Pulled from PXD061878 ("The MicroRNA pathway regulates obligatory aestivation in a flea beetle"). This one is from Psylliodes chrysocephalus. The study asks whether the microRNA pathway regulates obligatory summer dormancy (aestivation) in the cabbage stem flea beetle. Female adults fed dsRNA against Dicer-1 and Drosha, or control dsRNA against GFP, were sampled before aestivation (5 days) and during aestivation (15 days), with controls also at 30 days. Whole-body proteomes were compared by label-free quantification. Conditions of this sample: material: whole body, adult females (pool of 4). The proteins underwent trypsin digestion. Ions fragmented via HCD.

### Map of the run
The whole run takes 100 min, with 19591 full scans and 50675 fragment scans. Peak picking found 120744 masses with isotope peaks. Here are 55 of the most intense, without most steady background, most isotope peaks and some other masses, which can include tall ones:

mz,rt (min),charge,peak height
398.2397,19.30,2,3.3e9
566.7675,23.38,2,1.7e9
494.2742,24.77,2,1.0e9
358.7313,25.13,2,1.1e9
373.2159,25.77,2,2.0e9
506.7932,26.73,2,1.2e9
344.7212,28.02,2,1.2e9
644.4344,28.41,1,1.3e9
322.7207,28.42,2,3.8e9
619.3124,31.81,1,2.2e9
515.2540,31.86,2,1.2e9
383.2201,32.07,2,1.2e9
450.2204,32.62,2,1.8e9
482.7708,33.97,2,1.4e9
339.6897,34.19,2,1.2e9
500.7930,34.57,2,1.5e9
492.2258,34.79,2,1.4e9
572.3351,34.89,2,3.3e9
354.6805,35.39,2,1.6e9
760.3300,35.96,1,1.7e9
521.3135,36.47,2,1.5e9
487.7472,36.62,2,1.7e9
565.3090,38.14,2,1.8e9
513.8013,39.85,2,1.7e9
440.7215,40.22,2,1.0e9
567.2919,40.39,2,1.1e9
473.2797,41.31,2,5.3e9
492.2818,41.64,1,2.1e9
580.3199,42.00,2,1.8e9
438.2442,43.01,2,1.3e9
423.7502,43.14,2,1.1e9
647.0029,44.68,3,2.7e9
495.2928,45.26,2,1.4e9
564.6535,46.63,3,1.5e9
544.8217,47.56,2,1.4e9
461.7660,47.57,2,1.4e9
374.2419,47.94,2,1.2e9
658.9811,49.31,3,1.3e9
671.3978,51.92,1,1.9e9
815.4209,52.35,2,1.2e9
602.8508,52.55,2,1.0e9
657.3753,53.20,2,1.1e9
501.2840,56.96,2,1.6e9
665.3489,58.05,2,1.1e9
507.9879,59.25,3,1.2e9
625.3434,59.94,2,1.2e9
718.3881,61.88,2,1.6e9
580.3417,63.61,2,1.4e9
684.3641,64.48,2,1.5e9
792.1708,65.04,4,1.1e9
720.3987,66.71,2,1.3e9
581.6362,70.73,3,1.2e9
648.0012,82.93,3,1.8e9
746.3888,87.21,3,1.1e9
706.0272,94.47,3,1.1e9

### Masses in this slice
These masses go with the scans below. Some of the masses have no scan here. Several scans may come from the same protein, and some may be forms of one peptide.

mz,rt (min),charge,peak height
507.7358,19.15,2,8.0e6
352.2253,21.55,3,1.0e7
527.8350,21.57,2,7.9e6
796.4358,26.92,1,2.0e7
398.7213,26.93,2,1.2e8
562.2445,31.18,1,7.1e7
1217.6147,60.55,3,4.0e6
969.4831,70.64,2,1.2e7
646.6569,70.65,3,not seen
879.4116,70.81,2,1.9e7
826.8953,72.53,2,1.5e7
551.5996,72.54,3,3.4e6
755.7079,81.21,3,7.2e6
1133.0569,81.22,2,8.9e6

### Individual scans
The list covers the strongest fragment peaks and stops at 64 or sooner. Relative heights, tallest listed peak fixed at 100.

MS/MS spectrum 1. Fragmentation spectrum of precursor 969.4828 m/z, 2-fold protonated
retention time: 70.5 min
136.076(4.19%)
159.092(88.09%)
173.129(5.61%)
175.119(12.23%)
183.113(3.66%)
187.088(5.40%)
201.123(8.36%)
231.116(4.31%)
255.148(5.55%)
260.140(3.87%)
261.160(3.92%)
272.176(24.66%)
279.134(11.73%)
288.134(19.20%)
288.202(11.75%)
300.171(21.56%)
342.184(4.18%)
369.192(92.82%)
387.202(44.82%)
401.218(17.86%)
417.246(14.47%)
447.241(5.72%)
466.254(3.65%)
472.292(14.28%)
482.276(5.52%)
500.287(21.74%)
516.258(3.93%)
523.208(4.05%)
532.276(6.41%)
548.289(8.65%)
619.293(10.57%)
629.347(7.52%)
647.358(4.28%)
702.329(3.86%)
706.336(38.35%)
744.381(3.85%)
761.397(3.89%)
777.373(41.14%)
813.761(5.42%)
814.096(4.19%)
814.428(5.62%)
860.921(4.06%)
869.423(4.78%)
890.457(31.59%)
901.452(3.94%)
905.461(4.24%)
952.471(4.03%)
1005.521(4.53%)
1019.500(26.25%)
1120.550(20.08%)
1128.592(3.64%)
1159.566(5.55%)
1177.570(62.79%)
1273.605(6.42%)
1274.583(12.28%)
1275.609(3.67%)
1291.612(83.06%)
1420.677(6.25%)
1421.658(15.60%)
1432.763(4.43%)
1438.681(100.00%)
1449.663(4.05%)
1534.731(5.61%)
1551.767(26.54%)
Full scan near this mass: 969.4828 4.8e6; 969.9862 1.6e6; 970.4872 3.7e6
Rank 1: VTWLFNGTELASSDELR (firm, 99%)
From: non-specific serine/threonine protein kinase (PSYICH_LOCUS4557, A0A9P0CR31)
Labelled peaks: 159.092: imm W, 173.129: a2, 175.119: y1, 183.113: b2-H2O, 201.123: b2, 260.140: int TW-CO, 261.160: int LF, 272.176: int WL-CO, 288.134: int TW, 288.202: y2, 300.171: int WL, 369.192: b3-H2O, 387.202: b3, 401.218: int TWL, 417.246: y3, 447.241: int WLF, 472.292: a4, 482.276: b4-H2O, 500.287: b4, 532.276: y4, 548.289: int TWLF, 629.347: b5-H2O, 647.358: b5, 706.336: y6, 761.397: b6, 777.373: y7, 860.921: y15-NH3^2, 869.423: y15^2, 890.457: y8, 901.452: b8-H2O, 1019.500: y9, 1120.550: y10, 1159.566: y11-H2O, 1177.570: y11, 1273.605: y12-H2O, 1274.583: y12-NH3, 1291.612: y12, 1420.677: y13-H2O, 1421.658: y13-NH3, 1438.681: y13, 1534.731: y14-NH3, 1551.767: y14

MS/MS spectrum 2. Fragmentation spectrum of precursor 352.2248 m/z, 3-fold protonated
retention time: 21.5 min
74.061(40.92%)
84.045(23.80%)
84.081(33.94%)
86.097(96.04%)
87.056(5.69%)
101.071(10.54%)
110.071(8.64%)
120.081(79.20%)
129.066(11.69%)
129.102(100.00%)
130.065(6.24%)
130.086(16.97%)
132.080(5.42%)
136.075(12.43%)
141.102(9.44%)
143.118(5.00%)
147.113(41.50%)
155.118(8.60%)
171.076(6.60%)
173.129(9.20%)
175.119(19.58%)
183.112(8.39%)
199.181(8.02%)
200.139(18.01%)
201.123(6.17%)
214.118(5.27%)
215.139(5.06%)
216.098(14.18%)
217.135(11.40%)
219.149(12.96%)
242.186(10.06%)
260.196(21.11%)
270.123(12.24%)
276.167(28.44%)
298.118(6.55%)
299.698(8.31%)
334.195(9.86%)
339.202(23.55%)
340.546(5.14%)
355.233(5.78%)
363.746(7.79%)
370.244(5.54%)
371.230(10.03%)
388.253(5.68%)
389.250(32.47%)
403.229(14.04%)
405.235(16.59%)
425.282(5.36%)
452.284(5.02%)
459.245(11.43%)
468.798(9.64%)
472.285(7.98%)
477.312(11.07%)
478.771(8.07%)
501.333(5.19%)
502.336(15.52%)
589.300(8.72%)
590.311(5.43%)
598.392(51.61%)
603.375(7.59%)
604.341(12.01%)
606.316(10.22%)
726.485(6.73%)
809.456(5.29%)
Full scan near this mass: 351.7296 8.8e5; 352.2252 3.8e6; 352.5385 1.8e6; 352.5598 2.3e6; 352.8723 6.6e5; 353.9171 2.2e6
Rank 1: TNLKPLQIK (firm, 99%)
From: non-specific serine/threonine protein kinase (PSYICH_LOCUS4557, A0A9P0CR31)
Labelled peaks: 74.061: y1^2, 84.045: imm Q-NH3, 84.081: imm K-NH3, 86.097: imm L/I, 87.056: imm N, 101.071: imm Q, 129.102: y1-H2O, 130.086: y1-NH3, 147.113: y1, 216.098: b2, 242.186: y2-H2O, 260.196: y2, 299.698: y5^2, 339.202: int PLQ, 355.233: y6-NH3^2, 363.746: y6^2, 370.244: y3-H2O, 371.230: y3-NH3, 388.253: y3, 452.284: int PLQI, 468.798: y8-NH3^2, 477.312: y8^2, 501.333: y4, 598.392: y5, 726.485: y6

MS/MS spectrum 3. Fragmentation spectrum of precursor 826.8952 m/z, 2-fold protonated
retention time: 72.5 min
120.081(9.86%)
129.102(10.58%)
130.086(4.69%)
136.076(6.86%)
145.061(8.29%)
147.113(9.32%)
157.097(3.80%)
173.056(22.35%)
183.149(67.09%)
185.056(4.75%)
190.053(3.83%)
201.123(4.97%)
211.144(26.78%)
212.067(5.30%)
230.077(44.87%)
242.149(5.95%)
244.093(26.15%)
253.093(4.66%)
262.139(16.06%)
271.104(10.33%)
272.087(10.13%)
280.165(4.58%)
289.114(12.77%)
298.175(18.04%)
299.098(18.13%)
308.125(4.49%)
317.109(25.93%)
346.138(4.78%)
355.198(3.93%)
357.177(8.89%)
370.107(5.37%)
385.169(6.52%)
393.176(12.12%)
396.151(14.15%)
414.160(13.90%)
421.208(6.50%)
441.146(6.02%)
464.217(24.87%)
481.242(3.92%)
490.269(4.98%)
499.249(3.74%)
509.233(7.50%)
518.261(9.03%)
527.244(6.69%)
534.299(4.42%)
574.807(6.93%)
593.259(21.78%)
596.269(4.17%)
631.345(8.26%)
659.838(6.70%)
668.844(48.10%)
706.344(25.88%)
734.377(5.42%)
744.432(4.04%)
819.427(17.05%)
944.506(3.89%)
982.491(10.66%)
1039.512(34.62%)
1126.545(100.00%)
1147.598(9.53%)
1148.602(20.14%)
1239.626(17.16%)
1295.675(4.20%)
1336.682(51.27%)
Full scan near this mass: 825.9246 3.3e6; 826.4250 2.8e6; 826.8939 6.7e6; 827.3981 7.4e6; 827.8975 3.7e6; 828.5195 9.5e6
Rank 1: DGGSPISGYIIEAMDK (firm, 99%)
From: non-specific serine/threonine protein kinase (PSYICH_LOCUS4557, A0A9P0CR31)
Labelled peaks: 129.102: y1-H2O, 130.086: y1-NH3, 136.076: imm Y, 145.061: a2, 147.113: y1, 173.056: b2, 183.149: int PI-CO, 201.123: int IS, 211.144: int PI, 212.067: b3-H2O, 230.077: b3, 262.139: y2, 280.165: int SPI-H2O, 289.114: a4, 298.175: int SPI, 299.098: b4-H2O, 308.125: int SGY, 317.109: b4, 355.198: int GSPI, 393.176: y3, 396.151: b5-H2O, 414.160: b5, 421.208: int ISGY, 464.217: y4, 499.249: a6, 509.233: b6-H2O, 518.261: int PISGY, 527.244: b6, 593.259: y5, 596.269: b7-H2O, 631.345: int PISGYI, 659.838: y12-H2O^2, 668.844: y12^2, 706.344: y6, 819.427: y7, 982.491: y8, 1039.512: y9, 1126.545: y10, 1239.626: y11, 1336.682: y12

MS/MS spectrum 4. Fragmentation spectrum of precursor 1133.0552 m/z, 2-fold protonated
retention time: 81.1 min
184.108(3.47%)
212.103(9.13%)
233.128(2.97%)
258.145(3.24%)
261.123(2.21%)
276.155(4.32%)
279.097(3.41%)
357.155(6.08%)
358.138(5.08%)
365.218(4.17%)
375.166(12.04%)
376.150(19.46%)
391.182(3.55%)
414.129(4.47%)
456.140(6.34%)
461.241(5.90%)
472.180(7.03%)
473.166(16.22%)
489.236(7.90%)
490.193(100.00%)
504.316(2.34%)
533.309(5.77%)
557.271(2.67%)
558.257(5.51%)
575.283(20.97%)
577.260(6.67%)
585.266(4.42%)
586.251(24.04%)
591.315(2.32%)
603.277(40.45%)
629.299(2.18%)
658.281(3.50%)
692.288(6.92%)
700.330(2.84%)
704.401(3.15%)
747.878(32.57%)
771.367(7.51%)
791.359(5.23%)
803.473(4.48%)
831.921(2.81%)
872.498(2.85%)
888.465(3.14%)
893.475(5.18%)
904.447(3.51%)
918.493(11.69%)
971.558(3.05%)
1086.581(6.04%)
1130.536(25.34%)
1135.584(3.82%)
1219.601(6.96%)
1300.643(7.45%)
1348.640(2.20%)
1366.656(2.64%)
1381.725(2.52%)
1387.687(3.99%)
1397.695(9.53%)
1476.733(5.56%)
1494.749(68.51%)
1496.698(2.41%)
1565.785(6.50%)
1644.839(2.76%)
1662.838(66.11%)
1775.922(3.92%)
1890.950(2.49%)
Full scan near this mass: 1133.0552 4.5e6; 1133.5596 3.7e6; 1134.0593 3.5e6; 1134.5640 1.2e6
Rank 1: NPYDIPAPPGLPEIVDWDEK (firm, 99%)
From: non-specific serine/threonine protein kinase (PSYICH_LOCUS4557, A0A9P0CR31)
Labelled peaks: 184.108: a2, 212.103: b2, 233.128: int PY-CO, 258.145: y2-H2O, 261.123: int PY, 276.155: y2, 279.097: int YD, 357.155: b3-H2O, 358.138: b3-NH3, 365.218: int PPGL, 375.166: b3, 376.150: int PYD, 391.182: y3, 472.180: b4-H2O, 473.166: b4-NH3, 489.236: int PYDI, 490.193: b4, 533.309: int PAPPGL, 575.283: a5, 577.260: y4, 585.266: b5-H2O, 586.251: b5-NH3, 591.315: int PPGLPE, 603.277: b5, 692.288: y5, 700.330: b6, 747.878: y13^2, 771.367: b7, 791.359: y6, 831.921: y15^2, 888.465: y16^2, 904.447: y7, 1130.536: y9, 1135.584: b11, 1300.643: y11, 1397.695: y12, 1476.733: y13-H2O, 1494.749: y13, 1565.785: y14, 1644.839: y15-H2O, 1662.838: y15, 1775.922: y16, 1890.950: y17

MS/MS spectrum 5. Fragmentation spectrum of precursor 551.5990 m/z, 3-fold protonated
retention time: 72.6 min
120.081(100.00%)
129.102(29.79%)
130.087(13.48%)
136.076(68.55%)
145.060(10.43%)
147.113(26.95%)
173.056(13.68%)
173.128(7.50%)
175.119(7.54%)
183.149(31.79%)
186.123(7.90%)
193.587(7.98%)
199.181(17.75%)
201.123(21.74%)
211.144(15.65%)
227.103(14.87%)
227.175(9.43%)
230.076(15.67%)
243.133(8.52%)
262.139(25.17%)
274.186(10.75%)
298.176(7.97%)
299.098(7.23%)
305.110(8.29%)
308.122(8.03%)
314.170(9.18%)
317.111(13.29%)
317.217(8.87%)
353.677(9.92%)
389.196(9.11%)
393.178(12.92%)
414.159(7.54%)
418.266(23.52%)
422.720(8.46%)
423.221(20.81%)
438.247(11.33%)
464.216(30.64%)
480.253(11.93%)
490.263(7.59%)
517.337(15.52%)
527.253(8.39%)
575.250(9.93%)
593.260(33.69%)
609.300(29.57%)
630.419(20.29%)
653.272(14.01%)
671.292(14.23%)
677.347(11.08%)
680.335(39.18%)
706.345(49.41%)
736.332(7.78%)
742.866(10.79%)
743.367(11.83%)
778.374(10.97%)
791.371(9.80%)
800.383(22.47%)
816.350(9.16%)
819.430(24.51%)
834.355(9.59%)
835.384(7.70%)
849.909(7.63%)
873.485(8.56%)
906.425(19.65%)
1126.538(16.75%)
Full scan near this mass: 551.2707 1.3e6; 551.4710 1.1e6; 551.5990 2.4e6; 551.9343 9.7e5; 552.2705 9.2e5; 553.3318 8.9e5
The same neutral mass as scan 3, at another charge and at about the same time. Recurring here: that scan's y1, y2, y3, y4, y5, y6, y7 and y10.
Rank 1: DGGSPISGYIIEAMDK (firm, 99%)
From: non-specific serine/threonine protein kinase (PSYICH_LOCUS4557, A0A9P0CR31)
Labelled peaks: 129.102: y1-H2O, 130.087: y1-NH3, 136.076: imm Y, 145.060: a2, 147.113: y1, 173.056: b2, 230.076: b3, 262.139: y2, 298.176: int SPI, 299.098: b4-H2O, 308.122: int SGY, 314.170: int IEA, 317.111: b4, 353.677: y6^2, 393.178: y3, 414.159: b5, 464.216: y4, 527.253: b6, 575.250: y5-H2O, 593.260: y5, 671.292: b8, 706.345: y6, 816.350: b9-H2O, 819.430: y7, 834.355: b9, 1126.538: y10

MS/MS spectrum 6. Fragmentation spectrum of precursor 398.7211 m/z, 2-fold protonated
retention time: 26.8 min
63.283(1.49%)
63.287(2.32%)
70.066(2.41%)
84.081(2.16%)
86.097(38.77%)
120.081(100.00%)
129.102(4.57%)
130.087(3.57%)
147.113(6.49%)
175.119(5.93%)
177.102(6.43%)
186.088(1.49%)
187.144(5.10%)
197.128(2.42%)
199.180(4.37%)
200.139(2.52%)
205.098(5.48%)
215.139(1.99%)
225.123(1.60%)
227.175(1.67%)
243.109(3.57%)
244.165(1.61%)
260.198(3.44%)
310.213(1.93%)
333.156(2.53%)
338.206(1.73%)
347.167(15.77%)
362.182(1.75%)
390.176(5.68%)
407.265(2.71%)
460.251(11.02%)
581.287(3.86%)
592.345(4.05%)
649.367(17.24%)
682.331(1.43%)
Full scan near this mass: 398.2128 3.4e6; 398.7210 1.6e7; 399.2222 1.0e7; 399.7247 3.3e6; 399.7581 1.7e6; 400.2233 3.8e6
Rank 1: FGGQFIK (firm, 99%)
From: non-specific serine/threonine protein kinase (PSYICH_LOCUS4557, A0A9P0CR31)
Labelled peaks: 84.081: imm K-NH3, 86.097: imm L/I, 120.081: imm F, 129.102: y1-H2O, 130.087: y1-NH3, 147.113: y1, 177.102: a2, 186.088: int GQ, 205.098: b2, 243.109: int GGQ, 260.198: y2, 333.156: int GQF, 362.182: a4, 390.176: b4, 407.265: y3, 592.345: y5, 649.367: y6

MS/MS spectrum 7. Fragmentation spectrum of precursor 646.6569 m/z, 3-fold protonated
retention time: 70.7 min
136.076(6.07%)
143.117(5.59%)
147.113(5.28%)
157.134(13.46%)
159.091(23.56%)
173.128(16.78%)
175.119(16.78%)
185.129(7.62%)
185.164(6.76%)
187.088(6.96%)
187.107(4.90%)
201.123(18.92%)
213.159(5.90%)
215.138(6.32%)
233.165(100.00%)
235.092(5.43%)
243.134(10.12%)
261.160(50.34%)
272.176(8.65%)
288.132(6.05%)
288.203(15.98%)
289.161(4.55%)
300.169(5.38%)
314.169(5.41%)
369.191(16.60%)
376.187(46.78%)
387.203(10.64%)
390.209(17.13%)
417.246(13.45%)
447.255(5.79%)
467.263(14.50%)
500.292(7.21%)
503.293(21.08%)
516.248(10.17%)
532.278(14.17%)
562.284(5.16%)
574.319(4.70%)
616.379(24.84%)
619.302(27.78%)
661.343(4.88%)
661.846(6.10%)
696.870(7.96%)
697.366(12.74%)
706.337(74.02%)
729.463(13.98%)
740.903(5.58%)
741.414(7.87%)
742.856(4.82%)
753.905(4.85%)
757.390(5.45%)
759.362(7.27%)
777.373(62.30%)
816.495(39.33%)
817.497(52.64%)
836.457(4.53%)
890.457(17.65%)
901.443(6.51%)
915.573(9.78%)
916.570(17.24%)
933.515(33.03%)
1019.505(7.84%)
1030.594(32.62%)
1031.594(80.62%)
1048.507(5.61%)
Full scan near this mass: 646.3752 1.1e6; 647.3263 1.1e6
The same neutral mass as scan 1, at another charge and at about the same time. The peaks in common include scan 1's y1, y2, y3, y4, y6, y7, y8 and y9.
Rank 1: VTWLFNGTELASSDELR (firm, 99%)
From: non-specific serine/threonine protein kinase (PSYICH_LOCUS4557, A0A9P0CR31)
Labelled peaks: 159.091: imm W, 173.128: a2, 175.119: y1, 201.123: b2, 288.203: y2, 314.169: int ELA, 369.191: b3-H2O, 387.203: b3, 417.246: y3, 532.278: y4, 619.302: y5, 706.337: y6, 759.362: y7-H2O, 777.373: y7, 890.457: y8, 1019.505: y9, 1048.507: b9
Further peaks fit a co-eluting peptide: FIDVSLLITNR, charge 2, m/z 645.87; its peaks: 261.160: b2, 289.161: y2, 376.187: b3, 390.209: y3, 503.293: y4, 562.284: b5, 616.379: y5, 729.463: y6, 816.495: y7, 1030.594: y9

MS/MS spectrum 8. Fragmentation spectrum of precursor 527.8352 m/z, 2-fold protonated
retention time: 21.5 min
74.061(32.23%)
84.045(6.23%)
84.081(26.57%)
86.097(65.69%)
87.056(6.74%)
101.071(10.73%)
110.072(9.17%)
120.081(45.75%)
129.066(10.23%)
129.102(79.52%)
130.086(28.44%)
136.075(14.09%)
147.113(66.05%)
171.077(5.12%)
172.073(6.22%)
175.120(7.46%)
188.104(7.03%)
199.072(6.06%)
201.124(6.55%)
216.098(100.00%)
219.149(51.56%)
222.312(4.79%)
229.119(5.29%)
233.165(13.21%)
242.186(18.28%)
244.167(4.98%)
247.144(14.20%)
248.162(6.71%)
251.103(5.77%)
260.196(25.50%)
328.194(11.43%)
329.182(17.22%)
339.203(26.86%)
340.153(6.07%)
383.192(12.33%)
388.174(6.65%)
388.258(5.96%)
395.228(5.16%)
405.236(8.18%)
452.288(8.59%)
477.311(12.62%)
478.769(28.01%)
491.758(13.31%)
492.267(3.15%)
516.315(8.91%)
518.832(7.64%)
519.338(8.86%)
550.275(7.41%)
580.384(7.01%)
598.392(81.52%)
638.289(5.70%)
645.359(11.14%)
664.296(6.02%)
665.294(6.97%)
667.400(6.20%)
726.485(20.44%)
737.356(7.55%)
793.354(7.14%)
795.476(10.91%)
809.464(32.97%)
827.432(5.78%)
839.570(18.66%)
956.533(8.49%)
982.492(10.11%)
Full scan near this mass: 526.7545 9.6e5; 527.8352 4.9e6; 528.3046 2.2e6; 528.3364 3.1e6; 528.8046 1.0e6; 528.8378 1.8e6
The same neutral mass as scan 2, in a different charge state and at about the same time. Recurring here: scan 2's b2, y1, y2, y3, y5, y6 and y8^2.
Rank 1: TNLKPLQIK (firm, 99%)
From: non-specific serine/threonine protein kinase (PSYICH_LOCUS4557, A0A9P0CR31)
Labelled peaks: 74.061: a1, 84.045: imm Q-NH3, 84.081: imm K-NH3, 86.097: imm L/I, 87.056: imm N, 101.071: imm Q, 129.102: y1-H2O, 130.086: y1-NH3, 147.113: y1, 188.104: a2, 199.072: b2-NH3, 216.098: b2, 242.186: y2-H2O, 260.196: y2, 329.182: b3, 339.203: int PLQ, 388.258: y3, 452.288: int PLQI, 477.311: y8^2, 518.832: parent-H2O^2, 519.338: parent-H2O^2 M+1, 598.392: y5, 726.485: y6, 795.476: b7, 839.570: y7

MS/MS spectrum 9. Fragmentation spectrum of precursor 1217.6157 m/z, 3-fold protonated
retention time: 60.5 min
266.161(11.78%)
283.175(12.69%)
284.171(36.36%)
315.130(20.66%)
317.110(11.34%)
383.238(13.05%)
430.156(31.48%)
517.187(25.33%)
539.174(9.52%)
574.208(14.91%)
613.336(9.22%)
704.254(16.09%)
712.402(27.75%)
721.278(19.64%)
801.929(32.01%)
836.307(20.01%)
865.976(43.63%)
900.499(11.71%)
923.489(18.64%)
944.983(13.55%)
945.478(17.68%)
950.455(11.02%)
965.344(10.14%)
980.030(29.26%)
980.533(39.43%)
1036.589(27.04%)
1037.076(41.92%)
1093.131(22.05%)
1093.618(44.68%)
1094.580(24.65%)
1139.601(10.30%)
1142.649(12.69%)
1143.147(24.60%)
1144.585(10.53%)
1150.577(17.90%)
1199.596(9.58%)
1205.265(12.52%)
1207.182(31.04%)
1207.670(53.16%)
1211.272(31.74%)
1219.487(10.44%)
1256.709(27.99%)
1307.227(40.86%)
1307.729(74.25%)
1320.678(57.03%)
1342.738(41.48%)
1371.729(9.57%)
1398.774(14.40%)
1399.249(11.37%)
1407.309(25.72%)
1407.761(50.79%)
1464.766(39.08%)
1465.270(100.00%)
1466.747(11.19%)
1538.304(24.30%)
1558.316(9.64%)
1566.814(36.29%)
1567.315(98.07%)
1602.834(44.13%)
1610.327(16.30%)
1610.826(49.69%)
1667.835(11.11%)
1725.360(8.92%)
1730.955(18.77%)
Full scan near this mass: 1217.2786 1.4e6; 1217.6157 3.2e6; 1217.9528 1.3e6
Rank 1: AENDSGFDEATVEVIILDKPGKPEGPLDVTEVHK isolated at M+2 (firm, 99%)
From: non-specific serine/threonine protein kinase (PSYICH_LOCUS4557, A0A9P0CR31)
Labelled peaks: 266.161: y2-H2O, 283.175: int KPG, 284.171: y2, 315.130: b3, 317.110: int NDS, 383.238: y3, 430.156: b4, 517.187: b5, 574.208: b6, 613.336: y5, 704.254: b7-NH3, 712.402: y6, 721.278: b7, 801.929: y15^2, 836.307: b8, 865.976: y16^2, 923.489: y17^2, 965.344: b9, 980.030: y18^2, 980.533: y18^2 M+1, 1036.589: y19^2, 1093.131: y20^2, 1094.580: y10, 1142.649: y21^2, 1143.147: y21^2 M+1, 1207.182: y22^2, 1211.272: parent-NH3^3, 1219.487: b12-NH3, 1256.709: y23^2, 1307.227: y24^2, 1307.729: y24^2 M+1, 1320.678: y12, 1342.738: y25^2, 1398.774: y26-NH3^2, 1464.766: y27^2, 1465.270: y27^2 M+1, 1538.304: y28^2, 1558.316: y29-NH3^2, 1566.814: y29^2, 1567.315: y29^2 M+1, 1602.834: y15, 1610.327: y30^2, 1610.826: y30^2 M+1, 1667.835: y31^2, 1730.955: y16

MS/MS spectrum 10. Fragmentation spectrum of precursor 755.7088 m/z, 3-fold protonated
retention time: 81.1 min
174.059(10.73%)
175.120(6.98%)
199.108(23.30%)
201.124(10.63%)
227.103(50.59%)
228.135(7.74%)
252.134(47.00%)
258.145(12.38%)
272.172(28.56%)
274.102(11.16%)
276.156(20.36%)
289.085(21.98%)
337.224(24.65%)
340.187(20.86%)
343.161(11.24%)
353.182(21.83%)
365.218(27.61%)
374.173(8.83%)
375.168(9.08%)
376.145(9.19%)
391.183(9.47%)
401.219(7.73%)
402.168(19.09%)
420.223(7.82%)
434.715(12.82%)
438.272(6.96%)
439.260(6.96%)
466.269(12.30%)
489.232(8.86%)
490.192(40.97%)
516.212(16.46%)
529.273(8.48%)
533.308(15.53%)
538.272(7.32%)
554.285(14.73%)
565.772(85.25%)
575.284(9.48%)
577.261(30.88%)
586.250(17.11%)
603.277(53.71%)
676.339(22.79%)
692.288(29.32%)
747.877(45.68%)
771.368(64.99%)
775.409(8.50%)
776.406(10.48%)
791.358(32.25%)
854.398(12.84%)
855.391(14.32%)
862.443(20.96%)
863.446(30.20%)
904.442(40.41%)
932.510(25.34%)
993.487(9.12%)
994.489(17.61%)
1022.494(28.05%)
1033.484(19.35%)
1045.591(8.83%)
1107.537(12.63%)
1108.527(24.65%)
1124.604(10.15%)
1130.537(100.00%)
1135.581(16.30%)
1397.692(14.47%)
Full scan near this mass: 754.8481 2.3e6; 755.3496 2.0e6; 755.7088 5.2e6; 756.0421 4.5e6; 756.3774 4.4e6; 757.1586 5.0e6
The same neutral mass as scan 4, in a different charge state and at about the same time. Shared peaks include that scan's y3, y4, y5, y6, y7, y9, y12 and y13^2.
Rank 1: NPYDIPAPPGLPEIVDWDEK (firm, 99%)
From: non-specific serine/threonine protein kinase (PSYICH_LOCUS4557, A0A9P0CR31)
Labelled peaks: 199.108: int PE-CO, 227.103: int PE, 252.134: int PPG, 258.145: y2-H2O, 276.156: y2, 340.187: int LPE, 365.218: int PPGL, 375.168: b3, 391.183: y3, 420.223: int PAPPG, 489.232: int PYDI, 490.192: b4, 516.212: int VDWD, 533.308: int PAPPGL, 554.285: int PEIVD, 565.772: y9^2, 575.284: a5, 577.261: y4, 586.250: b5-NH3, 603.277: b5, 692.288: y5, 747.877: y13^2, 771.368: b7, 791.358: y6, 904.442: y7, 1022.494: b10, 1033.484: y8, 1130.537: y9, 1135.581: b11, 1397.692: y12

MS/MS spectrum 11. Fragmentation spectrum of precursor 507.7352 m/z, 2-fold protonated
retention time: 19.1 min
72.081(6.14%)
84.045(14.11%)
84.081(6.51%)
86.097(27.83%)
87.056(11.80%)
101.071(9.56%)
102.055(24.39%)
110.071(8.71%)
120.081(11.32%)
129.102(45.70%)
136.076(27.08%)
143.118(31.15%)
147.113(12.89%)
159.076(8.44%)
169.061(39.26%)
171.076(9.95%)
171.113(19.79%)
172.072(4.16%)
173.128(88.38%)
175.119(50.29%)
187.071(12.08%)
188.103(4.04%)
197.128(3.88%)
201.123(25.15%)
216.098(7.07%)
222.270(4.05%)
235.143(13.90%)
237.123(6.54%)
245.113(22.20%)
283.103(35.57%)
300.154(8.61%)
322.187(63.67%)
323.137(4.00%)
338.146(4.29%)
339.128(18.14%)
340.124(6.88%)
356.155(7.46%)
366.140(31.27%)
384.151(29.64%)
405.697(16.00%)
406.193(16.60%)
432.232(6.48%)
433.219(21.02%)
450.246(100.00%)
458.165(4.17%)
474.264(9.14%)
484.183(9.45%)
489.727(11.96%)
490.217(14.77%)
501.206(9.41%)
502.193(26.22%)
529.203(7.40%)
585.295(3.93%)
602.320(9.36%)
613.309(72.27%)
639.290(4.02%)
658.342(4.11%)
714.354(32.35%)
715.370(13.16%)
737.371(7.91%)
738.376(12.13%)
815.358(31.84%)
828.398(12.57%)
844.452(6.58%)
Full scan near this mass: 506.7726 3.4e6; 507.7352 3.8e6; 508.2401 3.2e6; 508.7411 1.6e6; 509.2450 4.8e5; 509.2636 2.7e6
Rank 1: EGNTYQFR (firm, 99%)
From: non-specific serine/threonine protein kinase (PSYICH_LOCUS4557, A0A9P0CR31)
Labelled peaks: 84.045: imm E-H2O, 87.056: imm N, 101.071: imm Q, 102.055: a1, 120.081: imm F, 136.076: imm Y, 159.076: a2, 169.061: b2-H2O, 172.072: int GN, 175.119: y1, 187.071: b2, 188.103: int NT-CO, 216.098: int NT, 283.103: b3-H2O, 322.187: y2, 384.151: b4-H2O, 405.697: y6-H2O^2, 406.193: y6-NH3^2, 432.232: y3-H2O, 433.219: y3-NH3, 450.246: y3, 613.309: y4, 714.354: y5, 828.398: y6

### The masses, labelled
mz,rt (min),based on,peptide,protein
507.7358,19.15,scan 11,EGNTYQFR,non-specific serine/threonine protein kinase (A0A9P0CR31)
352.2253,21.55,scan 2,TNLKPLQIK,non-specific serine/threonine protein kinase (A0A9P0CR31)
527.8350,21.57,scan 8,TNLKPLQIK,non-specific serine/threonine protein kinase (A0A9P0CR31)
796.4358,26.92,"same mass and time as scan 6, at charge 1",FGGQFIK,non-specific serine/threonine protein kinase (A0A9P0CR31)
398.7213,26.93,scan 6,FGGQFIK,non-specific serine/threonine protein kinase (A0A9P0CR31)
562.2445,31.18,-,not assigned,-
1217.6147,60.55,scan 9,AENDSGFDEATVEVIILDKPGKPEGPLDVTEVHK isolated at M+2,non-specific serine/threonine protein kinase (A0A9P0CR31)
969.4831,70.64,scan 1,VTWLFNGTELASSDELR,non-specific serine/threonine protein kinase (A0A9P0CR31)
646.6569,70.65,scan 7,VTWLFNGTELASSDELR,non-specific serine/threonine protein kinase (A0A9P0CR31)
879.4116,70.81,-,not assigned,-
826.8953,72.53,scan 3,DGGSPISGYIIEAMDK,non-specific serine/threonine protein kinase (A0A9P0CR31)
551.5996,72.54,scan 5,DGGSPISGYIIEAMDK,non-specific serine/threonine protein kinase (A0A9P0CR31)
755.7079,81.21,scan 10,NPYDIPAPPGLPEIVDWDEK,non-specific serine/threonine protein kinase (A0A9P0CR31)
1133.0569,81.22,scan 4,NPYDIPAPPGLPEIVDWDEK,non-specific serine/threonine protein kinase (A0A9P0CR31)

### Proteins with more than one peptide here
- Scans 1, 2, 3, 4, 5, 6, 7, 8, 9, 10 and 11: 7 peptides of non-specific serine/threonine protein kinase (PSYICH_LOCUS4557, A0A9P0CR31). These scans cover residues 3129-3136, 3239-3272, 3355-3374, 3386-3408, 3465-3473 and 3492-3508 of its 8904 residues.